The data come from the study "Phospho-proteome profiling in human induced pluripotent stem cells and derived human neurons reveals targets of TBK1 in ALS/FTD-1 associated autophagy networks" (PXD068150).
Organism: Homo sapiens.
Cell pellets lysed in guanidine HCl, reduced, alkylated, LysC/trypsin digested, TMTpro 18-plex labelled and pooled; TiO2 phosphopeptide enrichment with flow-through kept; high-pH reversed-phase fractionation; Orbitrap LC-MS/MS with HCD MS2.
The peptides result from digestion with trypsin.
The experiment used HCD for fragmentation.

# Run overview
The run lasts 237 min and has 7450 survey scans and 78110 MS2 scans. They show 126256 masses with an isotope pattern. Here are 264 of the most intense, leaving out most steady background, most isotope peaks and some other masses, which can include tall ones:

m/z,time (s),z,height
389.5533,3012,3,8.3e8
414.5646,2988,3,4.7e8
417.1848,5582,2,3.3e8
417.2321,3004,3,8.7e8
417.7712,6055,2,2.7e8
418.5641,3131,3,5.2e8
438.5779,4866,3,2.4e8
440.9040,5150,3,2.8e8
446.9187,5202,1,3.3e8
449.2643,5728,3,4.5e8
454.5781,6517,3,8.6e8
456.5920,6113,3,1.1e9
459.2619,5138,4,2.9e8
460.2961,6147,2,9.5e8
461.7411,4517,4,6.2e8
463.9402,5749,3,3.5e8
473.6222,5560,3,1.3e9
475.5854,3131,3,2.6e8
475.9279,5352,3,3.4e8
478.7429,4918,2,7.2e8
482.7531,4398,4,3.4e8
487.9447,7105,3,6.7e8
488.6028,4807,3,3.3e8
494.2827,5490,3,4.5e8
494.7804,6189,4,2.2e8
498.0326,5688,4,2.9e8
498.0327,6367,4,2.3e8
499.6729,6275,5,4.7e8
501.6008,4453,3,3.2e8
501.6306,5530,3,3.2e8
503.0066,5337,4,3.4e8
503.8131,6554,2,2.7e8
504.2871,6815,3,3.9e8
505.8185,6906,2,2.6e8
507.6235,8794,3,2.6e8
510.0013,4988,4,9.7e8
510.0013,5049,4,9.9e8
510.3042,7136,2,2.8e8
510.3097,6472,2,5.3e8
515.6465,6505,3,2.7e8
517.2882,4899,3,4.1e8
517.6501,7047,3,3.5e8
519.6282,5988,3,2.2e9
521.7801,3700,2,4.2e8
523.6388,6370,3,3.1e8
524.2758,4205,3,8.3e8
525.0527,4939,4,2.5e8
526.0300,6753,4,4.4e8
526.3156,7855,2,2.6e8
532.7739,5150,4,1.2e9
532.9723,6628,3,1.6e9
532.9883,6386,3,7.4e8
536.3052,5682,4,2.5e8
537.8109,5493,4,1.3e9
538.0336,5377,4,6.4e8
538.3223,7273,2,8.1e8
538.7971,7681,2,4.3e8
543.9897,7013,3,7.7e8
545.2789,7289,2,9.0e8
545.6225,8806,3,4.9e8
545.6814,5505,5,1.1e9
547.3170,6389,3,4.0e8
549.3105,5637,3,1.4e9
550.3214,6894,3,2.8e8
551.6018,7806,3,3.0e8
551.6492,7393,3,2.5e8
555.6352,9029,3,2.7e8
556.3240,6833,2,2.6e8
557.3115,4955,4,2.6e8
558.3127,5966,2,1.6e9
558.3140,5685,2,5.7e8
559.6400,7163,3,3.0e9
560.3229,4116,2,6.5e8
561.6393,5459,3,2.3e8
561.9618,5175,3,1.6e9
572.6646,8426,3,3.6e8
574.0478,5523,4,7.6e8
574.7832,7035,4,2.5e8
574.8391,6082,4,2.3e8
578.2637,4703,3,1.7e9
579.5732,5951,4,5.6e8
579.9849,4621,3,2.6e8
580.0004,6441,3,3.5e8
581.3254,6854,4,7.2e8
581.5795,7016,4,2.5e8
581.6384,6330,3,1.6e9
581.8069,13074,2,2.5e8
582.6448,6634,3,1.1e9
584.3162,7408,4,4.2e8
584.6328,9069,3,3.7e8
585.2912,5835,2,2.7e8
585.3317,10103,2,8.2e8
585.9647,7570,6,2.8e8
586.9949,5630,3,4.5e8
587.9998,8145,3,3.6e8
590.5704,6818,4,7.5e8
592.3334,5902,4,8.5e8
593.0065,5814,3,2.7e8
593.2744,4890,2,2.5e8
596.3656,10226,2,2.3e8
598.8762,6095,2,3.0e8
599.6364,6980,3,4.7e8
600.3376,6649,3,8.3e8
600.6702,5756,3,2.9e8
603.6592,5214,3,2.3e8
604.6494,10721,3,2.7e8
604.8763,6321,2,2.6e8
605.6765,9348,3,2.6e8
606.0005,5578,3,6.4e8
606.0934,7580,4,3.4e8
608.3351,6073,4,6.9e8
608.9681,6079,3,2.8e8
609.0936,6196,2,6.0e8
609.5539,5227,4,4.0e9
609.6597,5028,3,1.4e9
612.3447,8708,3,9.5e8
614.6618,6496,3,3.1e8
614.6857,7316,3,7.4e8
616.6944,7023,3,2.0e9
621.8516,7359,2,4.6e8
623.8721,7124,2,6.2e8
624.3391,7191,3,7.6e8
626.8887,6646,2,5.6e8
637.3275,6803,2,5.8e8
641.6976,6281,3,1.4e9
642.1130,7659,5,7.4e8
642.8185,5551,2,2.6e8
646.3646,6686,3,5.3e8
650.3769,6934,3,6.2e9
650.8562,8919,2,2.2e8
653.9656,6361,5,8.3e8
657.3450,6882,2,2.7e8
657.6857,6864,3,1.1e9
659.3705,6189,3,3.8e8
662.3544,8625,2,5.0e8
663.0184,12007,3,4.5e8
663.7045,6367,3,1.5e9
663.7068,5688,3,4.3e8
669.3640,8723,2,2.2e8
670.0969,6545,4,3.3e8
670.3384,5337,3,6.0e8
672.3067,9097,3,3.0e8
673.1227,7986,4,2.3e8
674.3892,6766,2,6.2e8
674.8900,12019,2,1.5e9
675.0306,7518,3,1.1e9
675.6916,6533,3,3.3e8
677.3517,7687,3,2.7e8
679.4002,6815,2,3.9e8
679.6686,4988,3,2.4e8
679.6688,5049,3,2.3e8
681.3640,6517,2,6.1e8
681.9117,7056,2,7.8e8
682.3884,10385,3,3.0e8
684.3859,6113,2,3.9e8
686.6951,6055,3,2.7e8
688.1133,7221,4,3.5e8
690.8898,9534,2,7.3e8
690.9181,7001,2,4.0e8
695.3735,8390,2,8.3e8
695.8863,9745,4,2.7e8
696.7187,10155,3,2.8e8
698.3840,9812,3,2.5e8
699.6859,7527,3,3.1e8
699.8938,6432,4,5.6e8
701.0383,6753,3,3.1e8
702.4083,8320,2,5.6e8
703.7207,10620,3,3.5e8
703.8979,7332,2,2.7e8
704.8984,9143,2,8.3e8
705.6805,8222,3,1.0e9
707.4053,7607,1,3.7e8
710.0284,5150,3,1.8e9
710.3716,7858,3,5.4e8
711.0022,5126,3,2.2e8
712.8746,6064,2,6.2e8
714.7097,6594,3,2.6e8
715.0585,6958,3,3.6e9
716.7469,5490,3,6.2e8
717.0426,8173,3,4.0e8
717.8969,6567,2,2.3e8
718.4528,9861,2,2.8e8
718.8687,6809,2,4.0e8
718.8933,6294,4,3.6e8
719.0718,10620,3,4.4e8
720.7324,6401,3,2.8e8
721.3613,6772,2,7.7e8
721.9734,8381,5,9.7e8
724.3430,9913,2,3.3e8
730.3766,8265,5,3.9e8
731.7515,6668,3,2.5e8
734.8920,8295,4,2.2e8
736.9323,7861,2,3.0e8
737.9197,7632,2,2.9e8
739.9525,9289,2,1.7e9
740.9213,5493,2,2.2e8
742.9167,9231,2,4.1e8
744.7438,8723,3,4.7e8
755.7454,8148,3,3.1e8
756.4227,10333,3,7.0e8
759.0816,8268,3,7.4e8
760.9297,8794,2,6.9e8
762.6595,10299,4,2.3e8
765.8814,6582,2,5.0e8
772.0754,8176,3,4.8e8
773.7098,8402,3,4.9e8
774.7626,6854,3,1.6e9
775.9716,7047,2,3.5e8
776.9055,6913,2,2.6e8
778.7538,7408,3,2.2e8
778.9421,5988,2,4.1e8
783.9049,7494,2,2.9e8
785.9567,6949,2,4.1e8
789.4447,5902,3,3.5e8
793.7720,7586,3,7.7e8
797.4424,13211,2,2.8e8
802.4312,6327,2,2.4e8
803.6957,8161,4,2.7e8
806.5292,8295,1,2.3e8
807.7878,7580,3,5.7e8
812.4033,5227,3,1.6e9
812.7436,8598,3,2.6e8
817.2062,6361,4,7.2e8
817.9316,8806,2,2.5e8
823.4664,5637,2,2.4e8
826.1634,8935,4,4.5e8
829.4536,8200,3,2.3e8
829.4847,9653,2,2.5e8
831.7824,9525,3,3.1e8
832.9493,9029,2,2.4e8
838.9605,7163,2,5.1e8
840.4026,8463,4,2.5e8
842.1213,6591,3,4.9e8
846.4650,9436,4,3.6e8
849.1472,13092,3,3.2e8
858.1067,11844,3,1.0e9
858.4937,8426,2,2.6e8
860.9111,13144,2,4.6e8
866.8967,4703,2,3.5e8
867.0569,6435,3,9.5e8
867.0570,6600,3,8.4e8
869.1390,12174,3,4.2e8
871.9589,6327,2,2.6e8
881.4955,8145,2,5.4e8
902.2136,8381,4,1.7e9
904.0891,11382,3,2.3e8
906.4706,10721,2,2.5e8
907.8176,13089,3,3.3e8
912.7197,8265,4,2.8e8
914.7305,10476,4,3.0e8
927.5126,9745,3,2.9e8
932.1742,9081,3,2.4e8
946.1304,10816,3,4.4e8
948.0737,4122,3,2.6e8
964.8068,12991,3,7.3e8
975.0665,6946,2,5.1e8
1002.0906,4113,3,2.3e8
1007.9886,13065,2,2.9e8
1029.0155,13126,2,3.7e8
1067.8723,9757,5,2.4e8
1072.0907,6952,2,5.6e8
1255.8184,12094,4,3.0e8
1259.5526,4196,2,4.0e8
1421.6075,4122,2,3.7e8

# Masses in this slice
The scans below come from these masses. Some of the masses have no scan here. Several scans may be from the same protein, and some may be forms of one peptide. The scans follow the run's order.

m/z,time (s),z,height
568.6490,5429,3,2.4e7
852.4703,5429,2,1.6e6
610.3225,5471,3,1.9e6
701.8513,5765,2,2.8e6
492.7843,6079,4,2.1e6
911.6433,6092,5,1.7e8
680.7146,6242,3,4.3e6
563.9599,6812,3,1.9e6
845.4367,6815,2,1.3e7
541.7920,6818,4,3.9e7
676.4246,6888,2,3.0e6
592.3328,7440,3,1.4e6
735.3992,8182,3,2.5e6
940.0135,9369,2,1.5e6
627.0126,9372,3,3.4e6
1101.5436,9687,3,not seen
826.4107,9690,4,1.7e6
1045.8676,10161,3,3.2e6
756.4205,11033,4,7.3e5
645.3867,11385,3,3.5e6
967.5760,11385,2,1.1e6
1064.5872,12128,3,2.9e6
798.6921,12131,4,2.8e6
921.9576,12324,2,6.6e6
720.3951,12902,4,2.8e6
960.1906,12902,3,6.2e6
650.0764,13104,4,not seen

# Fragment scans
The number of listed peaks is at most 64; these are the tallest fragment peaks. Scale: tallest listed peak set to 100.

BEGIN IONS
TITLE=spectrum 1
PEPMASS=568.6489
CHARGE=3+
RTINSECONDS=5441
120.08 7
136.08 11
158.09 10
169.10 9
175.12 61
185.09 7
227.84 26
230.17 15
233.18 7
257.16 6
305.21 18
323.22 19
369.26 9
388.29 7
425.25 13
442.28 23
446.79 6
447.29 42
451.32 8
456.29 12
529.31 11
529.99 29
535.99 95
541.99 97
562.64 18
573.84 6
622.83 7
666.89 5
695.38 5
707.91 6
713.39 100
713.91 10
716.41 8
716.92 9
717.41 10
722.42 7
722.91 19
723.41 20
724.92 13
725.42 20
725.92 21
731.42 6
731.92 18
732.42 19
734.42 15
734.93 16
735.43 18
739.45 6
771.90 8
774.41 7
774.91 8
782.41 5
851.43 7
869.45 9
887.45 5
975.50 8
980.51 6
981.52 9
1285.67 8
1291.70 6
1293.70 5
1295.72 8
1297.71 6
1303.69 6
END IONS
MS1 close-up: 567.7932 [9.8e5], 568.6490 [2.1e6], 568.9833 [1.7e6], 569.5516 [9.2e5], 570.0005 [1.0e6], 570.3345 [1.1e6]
Ions assigned: 175.12 y1 +R; 442.28 y4 +PAV; 529.31 y5 +S; 713.39 y7 +PS; 369.26 b1++ +(tmtpro)-K(tmtpro); 158.09 y1-NH3; 257.16 y2-NH3; 425.25 y4-NH3; 695.38 y7-H2O; 782.41 y8-H3PO4; 869.45 y9-H3PO4; 447.29 b3-H3PO4++; 622.83 b6-H2O++; 666.89 b8-H3PO4++; 535.99 precursor-H3PO4+++; 562.64 precursor-H2O+++; 169.10 PA internal; 185.09 PS internal; 305.21 intact tag
Peptide candidates:
- (tmtpro)-K(tmtpro)SS(ph)PSSPAVR (confidence 0.98)

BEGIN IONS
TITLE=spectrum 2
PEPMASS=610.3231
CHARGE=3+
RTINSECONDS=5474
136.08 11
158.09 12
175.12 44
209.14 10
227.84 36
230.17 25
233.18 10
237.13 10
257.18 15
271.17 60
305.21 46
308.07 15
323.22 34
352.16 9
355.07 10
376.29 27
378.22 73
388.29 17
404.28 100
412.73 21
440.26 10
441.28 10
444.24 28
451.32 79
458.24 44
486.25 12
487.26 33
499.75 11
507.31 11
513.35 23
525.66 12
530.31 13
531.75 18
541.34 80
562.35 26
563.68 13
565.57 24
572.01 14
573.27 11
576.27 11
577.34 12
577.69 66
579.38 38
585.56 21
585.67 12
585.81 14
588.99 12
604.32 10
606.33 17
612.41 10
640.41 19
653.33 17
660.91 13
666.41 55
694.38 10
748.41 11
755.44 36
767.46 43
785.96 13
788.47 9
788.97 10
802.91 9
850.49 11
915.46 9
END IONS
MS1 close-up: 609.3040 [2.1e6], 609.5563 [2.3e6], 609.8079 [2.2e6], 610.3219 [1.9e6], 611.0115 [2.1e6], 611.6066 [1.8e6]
Ions assigned: 451.32 y1 +K(tmtpro); 579.38 y2 +Q; 666.41 y3 +S; 767.46 y4 +T; 404.28 b1 +(tmtpro)-V; 541.34 b2 +H; 271.17 b2++; 640.41 b3 +V; 755.44 b4 +D; 378.22 b4++; 915.46 b5 +C(cam); 458.24 b5++; 531.75 b6++ +M(ox); 562.35 y2-NH3; 850.49 y5-CH4SO; 573.27 b7-H2O++; 376.29 a1; 513.35 a2; 612.41 a3; 588.99 precursor-CH4SO+++; 604.32 precursor-H2O+++; 209.14 HV-CO internal; 237.13 HV internal; 308.07 C(cam)M(ox) internal; 352.16 HVD internal; 305.21 intact tag
Peptide candidates:
- (tmtpro)-VHVDC(cam)M(ox)TSQK(tmtpro) (confidence 0.99)

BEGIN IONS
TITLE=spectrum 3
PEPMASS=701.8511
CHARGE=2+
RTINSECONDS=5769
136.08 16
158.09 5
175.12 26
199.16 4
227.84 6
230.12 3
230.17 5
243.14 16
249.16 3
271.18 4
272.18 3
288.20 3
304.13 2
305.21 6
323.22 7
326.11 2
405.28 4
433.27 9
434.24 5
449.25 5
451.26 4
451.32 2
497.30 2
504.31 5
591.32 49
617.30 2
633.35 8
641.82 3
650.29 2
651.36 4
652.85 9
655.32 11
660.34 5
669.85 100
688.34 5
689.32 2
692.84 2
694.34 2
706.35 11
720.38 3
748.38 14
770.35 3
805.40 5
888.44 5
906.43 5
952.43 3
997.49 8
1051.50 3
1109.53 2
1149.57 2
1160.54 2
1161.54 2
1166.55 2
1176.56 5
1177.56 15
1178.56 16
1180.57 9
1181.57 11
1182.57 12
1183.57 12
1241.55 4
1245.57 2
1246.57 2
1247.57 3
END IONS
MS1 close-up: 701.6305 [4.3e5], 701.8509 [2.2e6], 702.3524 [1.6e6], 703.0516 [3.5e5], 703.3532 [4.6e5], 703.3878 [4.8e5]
Ions assigned: 175.12 y1 +R; 288.20 y2 +I; 451.26 y3 +Y; 655.32 y5 +GM(ox); 770.35 y6 +N(deam); 433.27 b1 +(tmtpro)-Q; 504.31 b2 +A; 633.35 b3 +E; 748.38 b4 +N(deam); 805.40 b5 +G; 952.43 b6 +M(ox); 158.09 y1-NH3; 271.18 y2-NH3; 434.24 y3-NH3; 591.32 y5-CH4SO; 706.35 y6-CH4SO; 906.43 y8-CH4SO; 888.44 b6-CH4SO; 1051.50 b7-CH4SO; 405.28 a1; 720.38 a4; 669.85 precursor-CH4SO++; 692.84 precursor-H2O++; 136.08 immonium Y; 305.21 intact tag
Peptide candidates:
- (tmtpro)-QAEN(deam)GM(ox)YIR (confidence 0.99)

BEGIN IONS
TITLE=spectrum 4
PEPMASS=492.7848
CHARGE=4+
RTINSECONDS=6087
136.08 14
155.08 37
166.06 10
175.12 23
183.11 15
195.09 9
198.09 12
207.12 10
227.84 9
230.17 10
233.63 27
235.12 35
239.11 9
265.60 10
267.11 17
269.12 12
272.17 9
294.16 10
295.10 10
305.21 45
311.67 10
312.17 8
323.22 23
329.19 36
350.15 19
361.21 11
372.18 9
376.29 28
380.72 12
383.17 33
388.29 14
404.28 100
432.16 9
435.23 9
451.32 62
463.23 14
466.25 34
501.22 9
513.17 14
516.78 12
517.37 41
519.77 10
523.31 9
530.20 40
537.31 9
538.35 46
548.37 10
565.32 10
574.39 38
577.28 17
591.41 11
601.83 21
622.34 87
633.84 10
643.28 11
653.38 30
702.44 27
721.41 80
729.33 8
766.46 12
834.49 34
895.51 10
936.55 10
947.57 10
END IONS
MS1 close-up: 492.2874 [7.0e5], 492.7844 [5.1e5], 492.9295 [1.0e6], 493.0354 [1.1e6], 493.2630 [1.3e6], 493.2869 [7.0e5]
Ions assigned: 451.32 y1 +K(tmtpro); 538.35 y2 +S; 653.38 y3 +D; 766.46 y4 +L; 895.51 y5 +E; 516.78 y6++ +H; 633.84 y8++ +PH; 404.28 b1 +(tmtpro)-V; 517.37 b2 +L; 574.39 b3 +G; 702.44 b4 +Q; 936.55 b6 +PH; 537.31 b7++ +H; 601.83 b8++ +E; 376.29 a1; 372.18 PHH internal; 501.22 PHHE internal; 729.33 PHHELD internal; 305.21 intact tag
Peptide candidates:
- (tmtpro)-VLGQPHHELDSK(tmtpro) (confidence 0.99)

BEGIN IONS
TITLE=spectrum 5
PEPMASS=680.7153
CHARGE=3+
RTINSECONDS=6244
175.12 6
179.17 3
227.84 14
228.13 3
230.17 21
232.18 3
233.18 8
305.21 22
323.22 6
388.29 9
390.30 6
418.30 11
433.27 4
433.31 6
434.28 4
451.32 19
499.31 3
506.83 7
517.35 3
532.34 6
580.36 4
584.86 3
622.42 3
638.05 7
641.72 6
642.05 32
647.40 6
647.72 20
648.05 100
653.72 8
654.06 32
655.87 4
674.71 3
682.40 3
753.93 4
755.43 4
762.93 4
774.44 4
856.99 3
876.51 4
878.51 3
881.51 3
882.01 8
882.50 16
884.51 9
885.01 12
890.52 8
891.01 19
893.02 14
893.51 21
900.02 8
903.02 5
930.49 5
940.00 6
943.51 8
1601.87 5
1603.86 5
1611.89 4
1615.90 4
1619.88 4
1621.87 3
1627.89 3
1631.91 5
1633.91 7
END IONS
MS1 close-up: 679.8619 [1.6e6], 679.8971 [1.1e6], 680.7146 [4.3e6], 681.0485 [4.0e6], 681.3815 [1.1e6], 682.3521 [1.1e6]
Ions assigned: 451.32 y1 +K(tmtpro); 580.36 y2 +E; 506.83 y3++ +K(tmtpro); 418.30 b1 +(tmtpro)-I; 532.34 b2 +N; 774.44 b4 +QN; 433.31 y1-H2O; 584.86 y5-H3PO4++; 762.93 y8-H3PO4++; 930.49 b6-H3PO4; 390.30 a1; 648.05 precursor-H3PO4+++; 674.71 precursor-H2O+++; 305.21 intact tag
Peptide candidates:
- (tmtpro)-INQNSS(ph)K(tmtpro)EK(tmtpro) (confidence 0.60)
- (tmtpro)-INQNS(ph)SK(tmtpro)EK(tmtpro) (confidence 0.30)
These differ only in where the modification sits.

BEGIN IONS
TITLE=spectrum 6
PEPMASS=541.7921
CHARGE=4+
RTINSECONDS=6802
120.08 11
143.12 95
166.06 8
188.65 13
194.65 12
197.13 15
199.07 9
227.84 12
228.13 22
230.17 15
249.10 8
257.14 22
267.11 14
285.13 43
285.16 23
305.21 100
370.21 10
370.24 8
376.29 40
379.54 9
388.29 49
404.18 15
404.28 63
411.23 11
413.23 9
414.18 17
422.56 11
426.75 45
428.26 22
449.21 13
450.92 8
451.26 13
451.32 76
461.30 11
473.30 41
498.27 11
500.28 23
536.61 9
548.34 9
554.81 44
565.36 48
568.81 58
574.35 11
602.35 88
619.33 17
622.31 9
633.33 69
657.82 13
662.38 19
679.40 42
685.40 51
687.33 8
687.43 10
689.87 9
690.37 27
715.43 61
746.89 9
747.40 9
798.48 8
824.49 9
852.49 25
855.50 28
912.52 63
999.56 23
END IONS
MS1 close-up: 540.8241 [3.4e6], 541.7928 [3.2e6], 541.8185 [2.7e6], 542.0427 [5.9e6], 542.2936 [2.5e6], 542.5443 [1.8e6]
Ions assigned: 451.32 y1 +K(tmtpro); 565.36 y2 +N; 679.40 y3 +N; 404.28 b1 +(tmtpro)-V; 622.31 b7++; 548.34 y2-NH3; 662.38 y3-NH3; 376.29 a1; 120.08 immonium F; 305.21 intact tag
Peptide candidates:
- (tmtpro)-VC(cam)EIH(ox)FHEINNK(tmtpro) (confidence 0.20)
- (tmtpro)-VC(cam)EIHFH(ox)EINNK(tmtpro) (confidence 0.20)
These differ only in where the modification sits.

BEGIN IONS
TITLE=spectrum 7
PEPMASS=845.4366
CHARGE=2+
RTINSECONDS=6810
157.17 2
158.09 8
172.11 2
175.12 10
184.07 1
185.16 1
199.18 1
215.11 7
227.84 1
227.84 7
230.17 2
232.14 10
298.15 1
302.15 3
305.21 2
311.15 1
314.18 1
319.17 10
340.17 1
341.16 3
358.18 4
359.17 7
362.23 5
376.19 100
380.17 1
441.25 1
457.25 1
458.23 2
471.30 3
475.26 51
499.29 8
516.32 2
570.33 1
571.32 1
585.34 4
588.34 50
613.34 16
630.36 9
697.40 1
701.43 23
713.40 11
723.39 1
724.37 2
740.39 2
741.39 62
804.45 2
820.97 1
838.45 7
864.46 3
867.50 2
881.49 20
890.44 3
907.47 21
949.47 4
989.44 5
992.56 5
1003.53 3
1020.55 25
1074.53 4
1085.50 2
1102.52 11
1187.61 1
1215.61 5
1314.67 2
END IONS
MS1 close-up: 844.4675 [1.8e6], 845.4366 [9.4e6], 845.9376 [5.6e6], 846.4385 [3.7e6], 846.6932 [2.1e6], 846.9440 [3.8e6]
Ions assigned: 175.12 y1 +R; 232.14 y2 +G; 319.17 y3 +S; 376.19 y4 +G; 475.26 y5 +V; 588.34 y6 +L; 701.43 y7 +L; 949.47 y9 +PC(triox); 362.23 b1 +(tmtpro)-G; 499.29 b2 +H; 613.34 b3 +N; 741.39 b4 +Q; 838.45 b5 +P; 989.44 b6 +C(triox); 1102.52 b7 +L; 1215.61 b8 +L; 1314.67 b9 +V; 158.09 y1-NH3; 215.11 y2-NH3; 302.15 y3-NH3; 358.18 y4-H2O; 359.17 y4-NH3; 457.25 y5-H2O; 458.23 y5-NH3; 570.33 y6-H2O; 571.32 y6-NH3; 723.39 b4-H2O; 724.37 b4-NH3; 1085.50 b7-NH3; 471.30 a2; 585.34 a3; 713.40 a4; 1074.53 a7; 1187.61 a8; 380.17 HNQ internal; 305.21 intact tag
Peptide candidates:
- (tmtpro)-GHNQPC(triox)LLVGSGR (confidence 0.90)

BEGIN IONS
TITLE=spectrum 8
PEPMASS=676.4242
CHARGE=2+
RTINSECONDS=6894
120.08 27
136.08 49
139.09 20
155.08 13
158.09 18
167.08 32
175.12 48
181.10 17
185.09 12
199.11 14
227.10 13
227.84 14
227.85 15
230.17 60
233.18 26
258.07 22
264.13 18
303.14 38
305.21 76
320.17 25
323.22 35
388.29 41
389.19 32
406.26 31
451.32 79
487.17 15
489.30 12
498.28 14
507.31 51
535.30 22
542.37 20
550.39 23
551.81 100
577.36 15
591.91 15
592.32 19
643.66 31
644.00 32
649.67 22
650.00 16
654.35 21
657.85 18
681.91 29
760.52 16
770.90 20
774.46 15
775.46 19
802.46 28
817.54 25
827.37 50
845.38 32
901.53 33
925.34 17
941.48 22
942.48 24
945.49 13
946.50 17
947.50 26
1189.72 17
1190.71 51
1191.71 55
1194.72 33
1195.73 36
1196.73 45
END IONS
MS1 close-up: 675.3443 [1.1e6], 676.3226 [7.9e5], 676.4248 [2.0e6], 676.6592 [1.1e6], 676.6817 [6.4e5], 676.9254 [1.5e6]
Ions assigned: 451.32 y1 +K(tmtpro); 550.39 y2 +V; 760.52 y4 +PI; 817.54 y5 +G; 406.26 b1 +(tmtpro)-T; 535.30 b2 +E; 592.32 b3 +G; 802.46 b5 +PI; 901.53 b6 +V; 507.31 a2; 774.46 a5; 305.21 intact tag
Peptide candidates:
- (tmtpro)-TEGPIVK(tmtpro) (confidence 0.99)

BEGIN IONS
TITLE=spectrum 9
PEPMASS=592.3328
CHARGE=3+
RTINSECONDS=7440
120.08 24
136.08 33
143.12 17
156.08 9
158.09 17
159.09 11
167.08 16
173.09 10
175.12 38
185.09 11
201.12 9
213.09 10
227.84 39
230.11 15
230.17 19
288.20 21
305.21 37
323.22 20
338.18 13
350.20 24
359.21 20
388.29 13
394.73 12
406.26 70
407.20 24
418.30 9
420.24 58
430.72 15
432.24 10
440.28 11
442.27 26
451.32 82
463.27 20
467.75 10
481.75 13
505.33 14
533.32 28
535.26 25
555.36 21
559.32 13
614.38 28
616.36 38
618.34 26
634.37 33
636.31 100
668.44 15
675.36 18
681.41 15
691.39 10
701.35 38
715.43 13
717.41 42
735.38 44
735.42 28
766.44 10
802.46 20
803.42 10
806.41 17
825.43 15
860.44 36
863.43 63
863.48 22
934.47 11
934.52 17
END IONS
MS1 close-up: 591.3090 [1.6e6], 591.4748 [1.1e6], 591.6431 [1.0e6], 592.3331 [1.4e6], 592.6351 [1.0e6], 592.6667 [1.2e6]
Ions assigned: 451.32 y1 +K(tmtpro); 614.38 y2 +Y; 715.43 y3 +T; 802.46 y4 +S; 406.26 b1 +(tmtpro)-T; 618.34 b3 +PD; 675.36 b4 +G; 803.42 b5 +Q; 860.44 b6 +G; 136.08 immonium Y; 305.21 intact tag
Peptide candidates:
- (tmtpro)-TPDGQGLSTYK(tmtpro) (confidence 0.99)

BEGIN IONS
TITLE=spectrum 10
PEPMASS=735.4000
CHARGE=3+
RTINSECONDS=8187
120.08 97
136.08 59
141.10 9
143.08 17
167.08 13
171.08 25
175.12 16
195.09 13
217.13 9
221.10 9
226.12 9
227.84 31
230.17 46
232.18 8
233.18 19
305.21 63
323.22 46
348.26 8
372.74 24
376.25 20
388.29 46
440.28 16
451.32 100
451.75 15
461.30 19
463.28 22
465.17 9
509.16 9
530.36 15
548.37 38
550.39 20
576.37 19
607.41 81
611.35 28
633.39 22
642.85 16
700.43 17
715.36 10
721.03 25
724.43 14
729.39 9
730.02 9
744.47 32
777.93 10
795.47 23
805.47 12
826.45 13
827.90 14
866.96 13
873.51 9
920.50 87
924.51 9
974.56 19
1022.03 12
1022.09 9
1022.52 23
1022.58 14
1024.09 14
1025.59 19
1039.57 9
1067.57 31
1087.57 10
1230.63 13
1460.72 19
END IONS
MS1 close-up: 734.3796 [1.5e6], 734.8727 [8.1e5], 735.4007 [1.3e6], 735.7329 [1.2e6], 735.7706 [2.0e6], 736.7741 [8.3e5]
Ions assigned: 451.32 y1 +K(tmtpro); 550.39 y2 +V; 607.41 y3 +G; 744.47 y4 +H; 372.74 y4++; 873.51 y5 +E; 974.56 y6 +T; 642.85 y8++ +FY; 376.25 b1 +(tmtpro)-A; 463.28 b2 +S; 576.37 b3 +L; 633.39 b4 +G; 805.47 b6 +TA; 920.50 b7 +D; 1067.57 b8 +F; 1230.63 b9 +Y; 1460.72 b11 +TE; 827.90 b13++ +HG; 348.26 a1; 548.37 a3; 1039.57 a8; 729.39 precursor-H2O+++; 195.09 HG internal; 120.08 immonium F; 136.08 immonium Y; 305.21 intact tag
Peptide candidates:
- (tmtpro)-ASLGTADFYTEHGVK(tmtpro) (confidence 0.99)

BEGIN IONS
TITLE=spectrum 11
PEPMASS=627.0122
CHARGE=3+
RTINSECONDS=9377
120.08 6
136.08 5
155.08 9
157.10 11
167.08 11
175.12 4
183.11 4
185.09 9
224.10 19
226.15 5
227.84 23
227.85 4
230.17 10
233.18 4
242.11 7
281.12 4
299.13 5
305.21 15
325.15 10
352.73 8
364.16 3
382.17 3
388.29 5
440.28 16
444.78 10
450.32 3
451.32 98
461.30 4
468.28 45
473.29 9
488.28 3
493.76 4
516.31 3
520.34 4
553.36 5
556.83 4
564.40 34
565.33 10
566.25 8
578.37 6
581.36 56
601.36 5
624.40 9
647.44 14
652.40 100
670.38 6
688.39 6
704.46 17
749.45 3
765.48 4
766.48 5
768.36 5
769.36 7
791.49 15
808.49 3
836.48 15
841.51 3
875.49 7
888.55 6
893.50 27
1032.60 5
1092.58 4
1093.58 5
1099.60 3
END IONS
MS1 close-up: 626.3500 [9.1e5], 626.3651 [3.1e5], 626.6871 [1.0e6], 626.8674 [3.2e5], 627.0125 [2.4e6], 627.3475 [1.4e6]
Ions assigned: 451.32 y1 +K(tmtpro); 564.40 y2 +L; 493.76 y6++; 468.28 b1 +(tmtpro)-Y; 581.36 b2 +L; 652.40 b3 +A; 749.45 b4 +P; 836.48 b5 +S; 893.50 b6 +G; 647.44 y3-H3PO4; 704.46 y4-H3PO4; 352.73 y4-H3PO4++; 791.49 y5-H3PO4; 888.55 y6-H3PO4; 444.78 y6-H3PO4++; 473.29 y7-H3PO4++; 1032.60 y8-H3PO4; 565.33 y9-H3PO4++; 875.49 b6-H2O; 440.28 a1; 553.36 a2; 624.40 a3; 808.49 a5; 155.08 GP internal; 157.10 PS-CO internal; 167.08 PS-H2O internal; 185.09 PS internal; 224.10 PSG-H2O internal; 242.11 PSG internal; 299.13 GPSG internal; 136.08 immonium Y; 305.21 intact tag
Peptide candidates:
- (tmtpro)-YLAPSGPSGT(ph)LK(tmtpro) (confidence 0.98)

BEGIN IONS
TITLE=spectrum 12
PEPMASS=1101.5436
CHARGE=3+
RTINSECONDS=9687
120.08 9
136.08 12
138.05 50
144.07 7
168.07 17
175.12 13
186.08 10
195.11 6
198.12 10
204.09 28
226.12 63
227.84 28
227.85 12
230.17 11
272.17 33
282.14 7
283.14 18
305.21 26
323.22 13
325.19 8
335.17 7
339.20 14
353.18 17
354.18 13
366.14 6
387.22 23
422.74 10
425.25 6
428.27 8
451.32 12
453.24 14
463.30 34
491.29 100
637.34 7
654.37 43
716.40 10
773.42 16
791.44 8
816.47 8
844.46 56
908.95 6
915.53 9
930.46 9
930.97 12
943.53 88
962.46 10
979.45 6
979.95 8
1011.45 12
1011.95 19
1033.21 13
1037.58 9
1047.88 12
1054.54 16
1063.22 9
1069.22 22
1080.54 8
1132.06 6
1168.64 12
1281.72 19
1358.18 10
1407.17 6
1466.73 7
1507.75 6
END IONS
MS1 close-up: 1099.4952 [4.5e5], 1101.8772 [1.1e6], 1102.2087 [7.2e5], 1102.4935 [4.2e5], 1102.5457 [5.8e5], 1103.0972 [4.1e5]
Ions assigned: 175.12 y1 +R; 272.17 y2 +P; 428.27 y3 +R; 654.37 y5 +PE; 1011.45 y18++; 491.29 b1 +(tmtpro)-W; 716.40 b3 +PQ; 773.42 b4 +G; 844.46 b5 +A; 943.53 b6 +V; 1168.64 b8 +PQ; 1281.72 b9 +L; 637.34 y5-NH3; 962.46 y18-H3PO4++; 979.45 y18-CH4SO++; 463.30 a1; 816.47 a5; 915.53 a6; 195.11 PP internal; 198.12 PQ-CO internal; 226.12 PQ internal; 282.14 PPS internal; 283.14 PQG internal; 325.19 VPQ internal; 339.20 PQL internal; 353.18 PPSA internal; 354.18 PQGA internal; 453.24 PQGAV internal; 305.21 intact tag; 979.95 y18-CH4SO++ isotope; 1011.95 y18++ isotope
Peptide candidates:
- (tmtpro)-WPQGAVPQLPPSAPATSEM(ox)TTT(ph)PERPR (confidence 0.50)
- (tmtpro)-WPQGAVPQLPPSAPATS(ph)EM(ox)TTTPERPR (confidence 0.10)
- (tmtpro)-WPQGAVPQLPPS(ph)APATSEM(ox)TTTPERPR (confidence 0.10)
- (tmtpro)-WPQGAVPQLPPSAPATSEM(ox)TT(ph)TPERPR (confidence 0.05)
These differ only in where the modification sits.

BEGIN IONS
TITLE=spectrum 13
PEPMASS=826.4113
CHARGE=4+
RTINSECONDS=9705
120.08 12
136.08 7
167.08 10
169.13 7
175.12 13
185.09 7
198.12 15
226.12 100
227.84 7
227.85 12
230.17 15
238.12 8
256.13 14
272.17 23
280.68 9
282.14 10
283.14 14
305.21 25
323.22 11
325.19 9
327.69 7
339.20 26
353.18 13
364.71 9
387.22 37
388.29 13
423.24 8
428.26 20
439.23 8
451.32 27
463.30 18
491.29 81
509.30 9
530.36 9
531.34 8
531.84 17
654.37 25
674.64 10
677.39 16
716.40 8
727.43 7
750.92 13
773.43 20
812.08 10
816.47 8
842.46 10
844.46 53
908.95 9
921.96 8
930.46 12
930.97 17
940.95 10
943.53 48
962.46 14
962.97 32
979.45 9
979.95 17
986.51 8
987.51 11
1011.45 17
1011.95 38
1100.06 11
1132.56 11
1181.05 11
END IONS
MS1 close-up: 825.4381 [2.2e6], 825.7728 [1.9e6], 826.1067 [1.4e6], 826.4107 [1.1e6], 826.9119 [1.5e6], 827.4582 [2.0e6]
Ions assigned: 175.12 y1 +R; 272.17 y2 +P; 654.37 y5 +PER; 327.69 y5++; 1011.45 y18++; 674.64 y18+++; 491.29 b1 +(tmtpro)-W; 716.40 b3 +PQ; 773.43 b4 +G; 844.46 b5 +A; 943.53 b6 +V; 962.46 y18-H3PO4++; 979.45 y18-CH4SO++; 463.30 a1; 816.47 a5; 238.12 PSA-H2O internal; 256.13 PSA internal; 282.14 PPS internal; 283.14 PQG internal; 325.19 VPQ internal; 339.20 PQL internal; 353.18 PPSA internal; 305.21 intact tag; 962.97 y18-H3PO4++ isotope; 979.95 y18-CH4SO++ isotope; 1011.95 y18++ isotope
Peptide candidates:
- (tmtpro)-WPQGAVPQLPPSAPATSEM(ox)TTT(ph)PERPR (confidence 0.25)
- (tmtpro)-WPQGAVPQLPPSAPATS(ph)EM(ox)TTTPERPR (confidence 0.20)
- (tmtpro)-WPQGAVPQLPPS(ph)APATSEM(ox)TTTPERPR (confidence 0.20)
- (tmtpro)-WPQGAVPQLPPSAPAT(ph)SEM(ox)TTTPERPR (confidence 0.10)
These differ only in where the modification sits.

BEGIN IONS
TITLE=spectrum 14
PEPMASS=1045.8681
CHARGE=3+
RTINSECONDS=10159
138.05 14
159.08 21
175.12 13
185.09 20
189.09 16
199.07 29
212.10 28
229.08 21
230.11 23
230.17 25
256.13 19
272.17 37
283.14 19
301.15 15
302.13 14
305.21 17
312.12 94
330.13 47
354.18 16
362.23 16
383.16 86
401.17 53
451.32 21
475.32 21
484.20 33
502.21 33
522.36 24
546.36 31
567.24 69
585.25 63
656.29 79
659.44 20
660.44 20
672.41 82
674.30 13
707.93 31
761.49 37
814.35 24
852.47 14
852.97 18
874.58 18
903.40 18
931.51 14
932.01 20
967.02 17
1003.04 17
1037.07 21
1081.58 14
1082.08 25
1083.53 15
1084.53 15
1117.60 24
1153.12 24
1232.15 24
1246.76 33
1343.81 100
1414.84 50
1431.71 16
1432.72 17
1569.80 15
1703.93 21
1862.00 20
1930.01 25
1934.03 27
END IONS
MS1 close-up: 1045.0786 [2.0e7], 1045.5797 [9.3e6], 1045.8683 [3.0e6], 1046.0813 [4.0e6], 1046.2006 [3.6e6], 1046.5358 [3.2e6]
Ions assigned: 175.12 y1 +R; 272.17 y2 +P; 761.49 y4 +GK(tmtpro); 874.58 y5 +L; 1246.76 y8 +PFQ; 1343.81 y9 +P; 672.41 y9++; 1414.84 y10 +A; 707.93 y10++; 1703.93 y13 +SSD; 852.47 y13++; 1862.00 y15 +SA; 931.51 y15++; 967.02 y16++ +A; 1081.58 y19++ +ASA; 229.08 b2 +(ac)-AD; 330.13 b3 +T; 401.17 b4 +A; 502.21 b5 +T; 674.30 b7 +TA; 903.40 b10 +SAA; 1432.72 b28++; 312.12 b3-H2O; 383.16 b4-H2O; 484.20 b5-H2O; 585.25 b6-H2O; 656.29 b7-H2O; 814.35 b9-H2O; 302.13 a3; 159.08 AS internal; 212.10 ASA-H2O internal; 230.11 ASA internal; 301.15 ASAA internal; 305.21 intact tag; 852.97 y13++ isotope; 932.01 y15++ isotope; 1082.08 y19++ isotope
Peptide candidates:
- (ac)-ADTATTASAAAASAASASSDAPPFQLGK(tmtpro)PR (confidence 0.99)

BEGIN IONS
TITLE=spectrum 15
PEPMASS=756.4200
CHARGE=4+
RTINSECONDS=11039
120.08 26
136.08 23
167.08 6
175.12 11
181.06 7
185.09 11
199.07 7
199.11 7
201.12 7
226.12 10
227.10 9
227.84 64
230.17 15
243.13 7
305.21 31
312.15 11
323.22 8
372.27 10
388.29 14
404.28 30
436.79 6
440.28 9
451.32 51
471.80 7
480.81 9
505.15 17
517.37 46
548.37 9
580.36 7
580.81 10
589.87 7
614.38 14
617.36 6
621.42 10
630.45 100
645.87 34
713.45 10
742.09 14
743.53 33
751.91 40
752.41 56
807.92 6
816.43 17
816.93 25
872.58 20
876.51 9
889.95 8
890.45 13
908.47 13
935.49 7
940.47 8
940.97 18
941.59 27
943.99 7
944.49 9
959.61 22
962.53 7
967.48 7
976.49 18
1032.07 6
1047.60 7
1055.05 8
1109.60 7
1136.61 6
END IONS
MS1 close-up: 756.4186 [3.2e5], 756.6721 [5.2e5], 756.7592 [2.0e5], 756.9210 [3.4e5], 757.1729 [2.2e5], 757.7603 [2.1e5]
Ions assigned: 451.32 y1 +K(tmtpro); 580.36 y2 +E; 1047.60 y6; 645.87 y8++ +SR; 751.91 y10++ +PD; 816.43 y11++ +E; 889.95 y12++ +M(ox); 940.47 y13++ +T; 404.28 b1 +(tmtpro)-V; 517.37 b2 +L; 630.45 b3 +L; 743.53 b4 +I; 872.58 b5 +E; 959.61 b6 +S; 807.92 y11-NH3++; 908.47 y13-CH4SO++; 967.48 y14-NH3++; 941.59 b6-H2O; 199.11 EP-CO internal; 201.12 SL internal; 227.10 EP internal; 243.13 IE internal; 305.21 intact tag; 752.41 y10++ isotope; 816.93 y11++ isotope; 890.45 y12++ isotope; 940.97 y13++ isotope
Peptide candidates:
- (tmtpro)-VLLIESLATM(ox)EPDSRPELQEK(tmtpro) (confidence 0.99)

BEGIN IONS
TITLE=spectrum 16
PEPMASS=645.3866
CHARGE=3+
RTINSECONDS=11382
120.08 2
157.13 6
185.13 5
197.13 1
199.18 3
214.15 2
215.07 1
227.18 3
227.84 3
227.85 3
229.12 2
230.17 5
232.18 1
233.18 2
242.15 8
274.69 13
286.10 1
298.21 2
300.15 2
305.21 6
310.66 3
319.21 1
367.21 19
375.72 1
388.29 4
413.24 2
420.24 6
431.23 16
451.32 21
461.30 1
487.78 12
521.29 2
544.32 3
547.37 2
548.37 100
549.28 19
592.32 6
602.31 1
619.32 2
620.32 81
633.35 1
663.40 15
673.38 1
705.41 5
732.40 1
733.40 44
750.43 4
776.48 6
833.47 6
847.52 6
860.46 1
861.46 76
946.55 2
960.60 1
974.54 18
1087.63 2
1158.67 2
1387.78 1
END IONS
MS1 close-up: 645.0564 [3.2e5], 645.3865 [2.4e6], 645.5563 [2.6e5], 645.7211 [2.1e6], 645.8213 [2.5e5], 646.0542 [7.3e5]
Ions assigned: 451.32 y1 +K(tmtpro); 548.37 y2 +P; 274.69 y2++; 663.40 y3 +D; 776.48 y4 +L; 847.52 y5 +A; 960.60 y6 +L; 420.24 b1 +(tmtpro)-D; 549.28 b2 +E; 620.32 b3 +A; 733.40 b4 +L; 861.46 b5 +Q; 974.54 b6 +I; 1087.63 b7 +L; 1158.67 b8 +A; 602.31 b3-H2O; 521.29 a2; 592.32 a3; 705.41 a4; 833.47 a5; 946.55 a6; 157.13 AL-CO internal; 185.13 AL internal; 199.18 IL-CO internal; 214.15 LQ-CO internal; 227.18 IL internal; 229.12 LD internal; 242.15 LQ internal; 298.21 ILA internal; 300.15 ALD internal; 413.24 LALD internal; 305.21 intact tag
Peptide candidates:
- (tmtpro)-DEALQILALDPK(tmtpro) (confidence 0.99)

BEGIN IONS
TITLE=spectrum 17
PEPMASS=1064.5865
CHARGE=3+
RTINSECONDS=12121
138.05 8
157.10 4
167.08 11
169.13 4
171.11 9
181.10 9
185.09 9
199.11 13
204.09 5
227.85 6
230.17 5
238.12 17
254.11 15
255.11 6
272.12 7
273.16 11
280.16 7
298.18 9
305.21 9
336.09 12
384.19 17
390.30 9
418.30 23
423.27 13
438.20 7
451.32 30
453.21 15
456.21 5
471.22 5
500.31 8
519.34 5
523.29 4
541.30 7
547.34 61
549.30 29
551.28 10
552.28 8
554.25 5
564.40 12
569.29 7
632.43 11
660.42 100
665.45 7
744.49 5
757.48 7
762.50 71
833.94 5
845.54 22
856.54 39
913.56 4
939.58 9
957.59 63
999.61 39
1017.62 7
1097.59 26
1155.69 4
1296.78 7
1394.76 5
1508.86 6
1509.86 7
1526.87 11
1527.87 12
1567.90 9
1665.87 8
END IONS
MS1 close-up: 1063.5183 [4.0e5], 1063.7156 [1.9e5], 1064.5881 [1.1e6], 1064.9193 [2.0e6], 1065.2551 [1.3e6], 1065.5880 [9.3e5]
Ions assigned: 451.32 y1 +K(tmtpro); 564.40 y2 +L; 665.45 y3 +T; 762.50 y4 +P; 1097.59 y7 +PGT(ph); 549.30 y7++; 1394.76 y10 +PSI; 1665.87 y13 +PSS; 418.30 b1 +(tmtpro)-I; 547.34 b2 +E; 660.42 b3 +I; 757.48 b4 +P; 856.54 b5 +V; 957.59 b6 +T; 1155.69 b8 +PT; 1526.87 b12; 744.49 y4-H2O; 845.54 y5-H3PO4; 423.27 y5-H3PO4++; 999.61 y7-H3PO4; 500.31 y7-H3PO4++; 1296.78 y10-H3PO4; 1567.90 y13-H3PO4; 939.58 b6-H2O; 1508.86 b12-H2O; 390.30 a1; 519.34 a2; 632.43 a3; 157.10 PS-CO internal; 167.08 PS-H2O internal; 171.11 TP-CO internal; 181.10 TP-H2O internal; 185.09 PS internal; 199.11 TP internal; 254.11 PSS-H2O internal; 272.12 PSS internal; 280.16 PVT-H2O internal; 298.18 PVT internal; 336.09 PGT(ph) internal; 384.19 PTGQ internal; 456.21 PSSPS internal; 471.22 PTGQS internal; 569.29 PSSPSI internal; 305.21 intact tag; 1509.86 b12-H2O isotope; 1527.87 b12 isotope
Peptide candidates:
- (tmtpro)-IEIPVTPTGQSVPSSPSIPGT(ph)PTLK(tmtpro) (confidence 0.99)

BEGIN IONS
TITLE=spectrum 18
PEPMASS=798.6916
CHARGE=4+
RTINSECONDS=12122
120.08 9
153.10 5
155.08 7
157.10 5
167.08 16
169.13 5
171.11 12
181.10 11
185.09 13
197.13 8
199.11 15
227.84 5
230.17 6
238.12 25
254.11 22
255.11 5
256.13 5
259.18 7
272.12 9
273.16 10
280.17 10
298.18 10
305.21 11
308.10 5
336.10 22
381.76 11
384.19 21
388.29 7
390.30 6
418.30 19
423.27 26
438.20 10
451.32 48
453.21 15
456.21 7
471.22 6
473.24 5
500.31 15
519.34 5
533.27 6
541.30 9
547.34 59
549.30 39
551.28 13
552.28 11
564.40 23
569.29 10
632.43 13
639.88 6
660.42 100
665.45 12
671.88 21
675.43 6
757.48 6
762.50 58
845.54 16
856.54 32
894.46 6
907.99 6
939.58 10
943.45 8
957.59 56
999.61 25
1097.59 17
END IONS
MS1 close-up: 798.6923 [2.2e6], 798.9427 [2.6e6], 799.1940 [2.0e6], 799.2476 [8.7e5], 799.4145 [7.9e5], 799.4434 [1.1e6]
The same neutral mass as scan 17, at another charge and at about the same time. Shared peaks include scan 17's b5, b6, y1, y2, y3, y4, y7 and y7++.
Ions assigned: 451.32 y1 +K(tmtpro); 564.40 y2 +L; 665.45 y3 +T; 762.50 y4 +P; 381.76 y4++; 1097.59 y7 +PGT(ph); 549.30 y7++; 418.30 b1 +(tmtpro)-I; 547.34 b2 +E; 660.42 b3 +I; 757.48 b4 +P; 856.54 b5 +V; 957.59 b6 +T; 845.54 y5-H3PO4; 423.27 y5-H3PO4++; 999.61 y7-H3PO4; 500.31 y7-H3PO4++; 939.58 b6-H2O; 390.30 a1; 519.34 a2; 632.43 a3; 155.08 PG internal; 157.10 PS-CO internal; 167.08 PS-H2O internal; 169.13 PV-CO internal; 171.11 TP-CO internal; 181.10 TP-H2O internal; 185.09 PS internal; 197.13 PV internal; 199.11 TP internal; 238.12 PTG-H2O internal; 254.11 PSS-H2O internal; 256.13 PTG internal; 272.12 PSS internal; 280.17 PVT-H2O internal; 298.18 PVT internal; 336.10 PGT(ph) internal; 384.19 PTGQ internal; 456.21 PSSPS internal; 471.22 PTGQS internal; 569.29 PSSPSI internal; 305.21 intact tag
Peptide candidates:
- (tmtpro)-IEIPVTPTGQSVPSSPSIPGT(ph)PTLK(tmtpro) (confidence 0.99)

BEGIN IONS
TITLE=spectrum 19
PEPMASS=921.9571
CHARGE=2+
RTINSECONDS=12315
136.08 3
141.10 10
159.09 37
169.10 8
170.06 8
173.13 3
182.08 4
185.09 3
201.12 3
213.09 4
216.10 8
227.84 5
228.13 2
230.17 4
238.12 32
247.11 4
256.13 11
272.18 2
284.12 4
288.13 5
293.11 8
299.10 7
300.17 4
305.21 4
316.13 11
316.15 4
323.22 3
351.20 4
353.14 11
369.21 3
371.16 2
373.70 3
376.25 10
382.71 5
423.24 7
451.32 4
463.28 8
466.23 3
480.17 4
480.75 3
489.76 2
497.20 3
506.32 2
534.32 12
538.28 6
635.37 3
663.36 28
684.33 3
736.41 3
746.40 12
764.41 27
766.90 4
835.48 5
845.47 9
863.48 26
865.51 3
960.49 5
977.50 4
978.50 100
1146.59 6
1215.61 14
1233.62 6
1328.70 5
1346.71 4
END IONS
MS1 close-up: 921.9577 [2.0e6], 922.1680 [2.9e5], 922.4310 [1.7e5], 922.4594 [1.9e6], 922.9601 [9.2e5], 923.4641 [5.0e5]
Ions assigned: 182.08 y1 +Y; 497.20 y3 +WE; 376.25 b1 +(tmtpro)-A; 463.28 b2 +S; 534.32 b3 +A; 663.36 b4 +E; 764.41 b5 +T; 863.48 b6 +V; 978.50 b7 +D; 1146.59 b9 +PA; 1233.62 b10 +S; 1346.71 b11 +L; 293.11 y2-H2O; 746.40 b5-H2O; 845.47 b6-H2O; 960.49 b7-H2O; 1215.61 b10-H2O; 1328.70 b11-H2O; 506.32 a3; 635.37 a4; 736.41 a5; 835.48 a6; 141.10 PA-CO internal; 169.10 PA internal; 173.13 TV-CO internal; 185.09 DP-CO internal; 201.12 TV internal; 213.09 DP internal; 238.12 PAS-H2O internal; 256.13 PAS internal; 272.18 LW-CO internal; 284.12 DPA internal; 288.13 WE-CO internal; 300.17 LW internal; 316.13 WE internal; 316.15 TVD internal; 369.21 PASL internal; 371.16 DPAS internal; 684.33 PASLWE internal; 136.08 immonium Y; 159.09 immonium W; 305.21 intact tag
Peptide candidates:
- (tmtpro)-ASAETVDPASLWEY (confidence 0.99)

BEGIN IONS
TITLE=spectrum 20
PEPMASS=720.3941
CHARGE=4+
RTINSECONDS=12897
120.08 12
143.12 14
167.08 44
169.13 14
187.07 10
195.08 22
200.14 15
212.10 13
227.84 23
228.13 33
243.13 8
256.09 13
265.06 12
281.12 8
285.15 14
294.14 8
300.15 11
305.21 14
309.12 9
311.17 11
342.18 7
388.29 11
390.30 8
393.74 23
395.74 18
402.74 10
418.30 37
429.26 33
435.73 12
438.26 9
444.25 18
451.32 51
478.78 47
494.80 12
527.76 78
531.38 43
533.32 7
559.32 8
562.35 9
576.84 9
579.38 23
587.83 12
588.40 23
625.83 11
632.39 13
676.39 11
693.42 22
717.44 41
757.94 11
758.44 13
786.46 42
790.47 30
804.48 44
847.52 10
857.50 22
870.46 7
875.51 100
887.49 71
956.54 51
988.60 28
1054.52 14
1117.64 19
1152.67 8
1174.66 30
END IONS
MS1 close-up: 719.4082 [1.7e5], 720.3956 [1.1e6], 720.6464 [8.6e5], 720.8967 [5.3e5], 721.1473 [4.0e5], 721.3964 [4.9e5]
Ions assigned: 451.32 y1 +K(tmtpro); 579.38 y2 +Q; 693.42 y3 +N; 790.47 y4 +P; 395.74 y4++; 1054.52 y6 +PS(ph); 527.76 y6++; 625.83 y8++ +PV; 418.30 b1 +(tmtpro)-L; 531.38 b2 +L; 588.40 b3 +G; 717.44 b4 +E; 804.48 b5 +S; 875.51 b6 +A; 988.60 b7 +L; 1117.64 b8 +E; 1174.66 b9 +G; 562.35 y2-NH3; 676.39 y3-NH3; 956.54 y6-H3PO4; 478.78 y6-H3PO4++; 1152.67 y8-H3PO4; 576.84 y8-H3PO4++; 786.46 b5-H2O; 857.50 b6-H2O; 390.30 a1; 847.52 a6; 187.07 GE internal; 200.14 IN-CO internal; 212.10 NP internal; 228.13 IN internal; 243.13 LE internal; 265.06 PS(ph) internal; 285.15 GIN internal; 300.15 LGE internal; 311.17 NPV internal; 342.18 NLN internal; 305.21 intact tag
Peptide candidates:
- (tmtpro)-LLGESALEGINLNPVPS(ph)PNQK(tmtpro) (confidence 0.99)

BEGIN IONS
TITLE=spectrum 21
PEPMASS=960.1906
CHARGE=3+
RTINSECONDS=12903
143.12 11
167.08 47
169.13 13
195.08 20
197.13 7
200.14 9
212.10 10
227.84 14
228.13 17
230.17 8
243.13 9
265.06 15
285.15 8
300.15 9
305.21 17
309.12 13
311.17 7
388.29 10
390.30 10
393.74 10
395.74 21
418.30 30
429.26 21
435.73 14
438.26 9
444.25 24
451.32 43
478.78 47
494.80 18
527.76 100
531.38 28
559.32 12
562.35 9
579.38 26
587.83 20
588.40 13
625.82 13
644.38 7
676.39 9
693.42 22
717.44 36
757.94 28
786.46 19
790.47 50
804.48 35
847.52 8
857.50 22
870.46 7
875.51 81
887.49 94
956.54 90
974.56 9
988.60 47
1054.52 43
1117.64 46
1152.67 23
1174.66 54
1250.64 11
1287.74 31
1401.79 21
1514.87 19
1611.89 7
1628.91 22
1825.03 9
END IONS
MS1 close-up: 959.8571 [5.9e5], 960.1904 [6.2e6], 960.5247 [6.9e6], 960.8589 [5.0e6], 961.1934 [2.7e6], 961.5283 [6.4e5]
Same neutral mass as scan 20, at another charge and at about the same time. Shared peaks include scan 20's y1, y2, y3, y4, y4++, y6, y6++ and y8++.
Ions assigned: 451.32 y1 +K(tmtpro); 579.38 y2 +Q; 693.42 y3 +N; 790.47 y4 +P; 395.74 y4++; 1054.52 y6 +PS(ph); 527.76 y6++; 1250.64 y8 +PV; 625.82 y8++; 418.30 b1 +(tmtpro)-L; 531.38 b2 +L; 588.40 b3 +G; 717.44 b4 +E; 804.48 b5 +S; 875.51 b6 +A; 988.60 b7 +L; 1117.64 b8 +E; 1174.66 b9 +G; 1287.74 b10 +I; 1401.79 b11 +N; 1514.87 b12 +L; 1628.91 b13 +N; 1825.03 b15 +PV; 562.35 y2-NH3; 676.39 y3-NH3; 956.54 y6-H3PO4; 478.78 y6-H3PO4++; 1152.67 y8-H3PO4; 786.46 b5-H2O; 857.50 b6-H2O; 1611.89 b13-NH3; 390.30 a1; 847.52 a6; 169.13 PV-CO internal; 197.13 PV internal; 200.14 IN-CO internal; 212.10 NP internal; 228.13 IN internal; 243.13 LE internal; 265.06 PS(ph) internal; 285.15 GIN internal; 300.15 LGE internal; 311.17 NPV internal; 305.21 intact tag
Peptide candidates:
- (tmtpro)-LLGESALEGINLNPVPS(ph)PNQK(tmtpro) (confidence 0.99)

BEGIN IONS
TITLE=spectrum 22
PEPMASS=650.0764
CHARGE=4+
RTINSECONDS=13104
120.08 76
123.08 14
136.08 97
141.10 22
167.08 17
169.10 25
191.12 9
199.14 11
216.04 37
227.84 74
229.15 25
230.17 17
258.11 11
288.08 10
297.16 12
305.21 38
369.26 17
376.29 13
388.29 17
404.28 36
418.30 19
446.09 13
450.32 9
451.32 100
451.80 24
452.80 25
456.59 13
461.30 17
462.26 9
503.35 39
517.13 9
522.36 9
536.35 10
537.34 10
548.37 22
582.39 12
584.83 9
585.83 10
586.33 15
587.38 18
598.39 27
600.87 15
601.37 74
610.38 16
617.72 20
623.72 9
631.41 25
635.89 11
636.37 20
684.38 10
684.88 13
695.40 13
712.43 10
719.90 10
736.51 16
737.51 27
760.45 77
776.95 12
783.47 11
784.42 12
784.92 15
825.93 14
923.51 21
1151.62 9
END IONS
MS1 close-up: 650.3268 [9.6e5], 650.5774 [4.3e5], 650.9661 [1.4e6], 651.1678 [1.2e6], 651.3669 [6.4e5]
Ions assigned: 451.32 y1 +K(tmtpro); 598.39 y2 +F; 712.43 y3 +N; 783.47 y4 +A; 404.28 b1 +(tmtpro)-V; 503.35 b2 +V; 631.41 b3 +Q; 760.45 b4 +E; 923.51 b5 +Y; 1151.62 b7 +ID; 695.40 y3-NH3; 376.29 a1; 446.09 S(ph)DY internal; 517.13 S(ph)DYA internal; 120.08 immonium F; 136.08 immonium Y; 305.21 intact tag
Peptide candidates:
- (tmtpro)-VVQEYIDAFS(ph)DYANFK(tmtpro) (confidence 0.70)
- (tmtpro)-VVQEYIDAFSDY(ph)ANFK(tmtpro) (confidence 0.25)
These differ only in where the modification sits.

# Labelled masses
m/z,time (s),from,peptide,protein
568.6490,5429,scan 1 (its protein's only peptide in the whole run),(tmtpro)-K(tmtpro)SS(ph)PSSPAVR,TRAPPC14 (rests on one peptide)
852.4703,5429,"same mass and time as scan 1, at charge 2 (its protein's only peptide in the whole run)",(tmtpro)-K(tmtpro)SS(ph)PSSPAVR,TRAPPC14 (rests on one peptide)
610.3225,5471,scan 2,(tmtpro)-VHVDC(cam)M(ox)TSQK(tmtpro),CAD
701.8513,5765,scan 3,(tmtpro)-QAEN(deam)GM(ox)YIR,CAD
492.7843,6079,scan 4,(tmtpro)-VLGQPHHELDSK(tmtpro),MSI2
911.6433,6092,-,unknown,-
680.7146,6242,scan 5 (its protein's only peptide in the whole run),(tmtpro)-INQNSS(ph)K(tmtpro)EK(tmtpro) (site uncertain),THUMPD3 (rests on one peptide)
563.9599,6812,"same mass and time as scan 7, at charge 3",(tmtpro)-GHNQPC(triox)LLVGSGR,CAD
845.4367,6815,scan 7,(tmtpro)-GHNQPC(triox)LLVGSGR,CAD
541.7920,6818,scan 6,(tmtpro)-VC(cam)EIH(ox)FHEINNK(tmtpro) (only a guess),"MSI2 (or a close relative), if the peptide is right"
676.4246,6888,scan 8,(tmtpro)-TEGPIVK(tmtpro),ADNP2
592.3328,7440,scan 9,(tmtpro)-TPDGQGLSTYK(tmtpro),ECPAS
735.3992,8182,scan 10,(tmtpro)-ASLGTADFYTEHGVK(tmtpro),CAD
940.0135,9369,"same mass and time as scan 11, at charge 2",(tmtpro)-YLAPSGPSGT(ph)LK(tmtpro),FSCN1
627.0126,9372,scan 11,(tmtpro)-YLAPSGPSGT(ph)LK(tmtpro),FSCN1
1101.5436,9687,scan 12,(tmtpro)-WPQGAVPQLPPSAPATSEM(ox)TTT(ph)PERPR (uncertain),"CAD, if the peptide is right"
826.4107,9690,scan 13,(tmtpro)-WPQGAVPQLPPSAPATSEM(ox)TTT(ph)PERPR (only a guess),"CAD, if the peptide is right"
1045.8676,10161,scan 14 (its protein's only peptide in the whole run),(ac)-ADTATTASAAAASAASASSDAPPFQLGK(tmtpro)PR,SFXN5 (rests on one peptide)
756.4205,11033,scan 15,(tmtpro)-VLLIESLATM(ox)EPDSRPELQEK(tmtpro),ECPAS
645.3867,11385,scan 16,(tmtpro)-DEALQILALDPK(tmtpro),ADNP2
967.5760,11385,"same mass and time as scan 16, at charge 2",(tmtpro)-DEALQILALDPK(tmtpro),ADNP2
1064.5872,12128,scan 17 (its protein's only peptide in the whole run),(tmtpro)-IEIPVTPTGQSVPSSPSIPGT(ph)PTLK(tmtpro),PCIF1 (rests on one peptide)
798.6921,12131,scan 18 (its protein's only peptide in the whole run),(tmtpro)-IEIPVTPTGQSVPSSPSIPGT(ph)PTLK(tmtpro),PCIF1 (rests on one peptide)
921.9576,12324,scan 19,(tmtpro)-ASAETVDPASLWEY,FSCN1
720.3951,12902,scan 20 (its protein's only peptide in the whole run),(tmtpro)-LLGESALEGINLNPVPS(ph)PNQK(tmtpro),DCLRE1A (rests on one peptide)
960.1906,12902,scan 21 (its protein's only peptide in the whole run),(tmtpro)-LLGESALEGINLNPVPS(ph)PNQK(tmtpro),DCLRE1A (rests on one peptide)
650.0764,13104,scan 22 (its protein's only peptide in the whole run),(tmtpro)-VVQEYIDAFS(ph)DYANFK(tmtpro) (site uncertain),PTPRA (rests on one peptide)

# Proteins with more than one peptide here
- Scans 2, 3, 7 and 10: 4 peptides of Multifunctional protein CAD (CAD, P27708). These scans cover residues 275-287, 1344-1358, 1451-1460 and 2206-2214 of its 2225 residues. Scans 12 and 13 may belong here too.
- Scans 8 and 16: 2 peptides of Activity-dependent neuroprotector homeobox protein 2 (ADNP2, Q6IQ32). These scans cover residues 1026-1044 of its 1131 residues.
- Scans 9 and 15: 2 peptides of Proteasome adapter and scaffold protein ECM29 (ECPAS, Q5VYK3). These scans cover residues 1057-1067 and 1813-1833 of its 1845 residues.
- Scans 11 and 19: 2 peptides of Fascin (FSCN1, Q16658). These scans cover residues 230-241 and 480-493 of its 493 residues.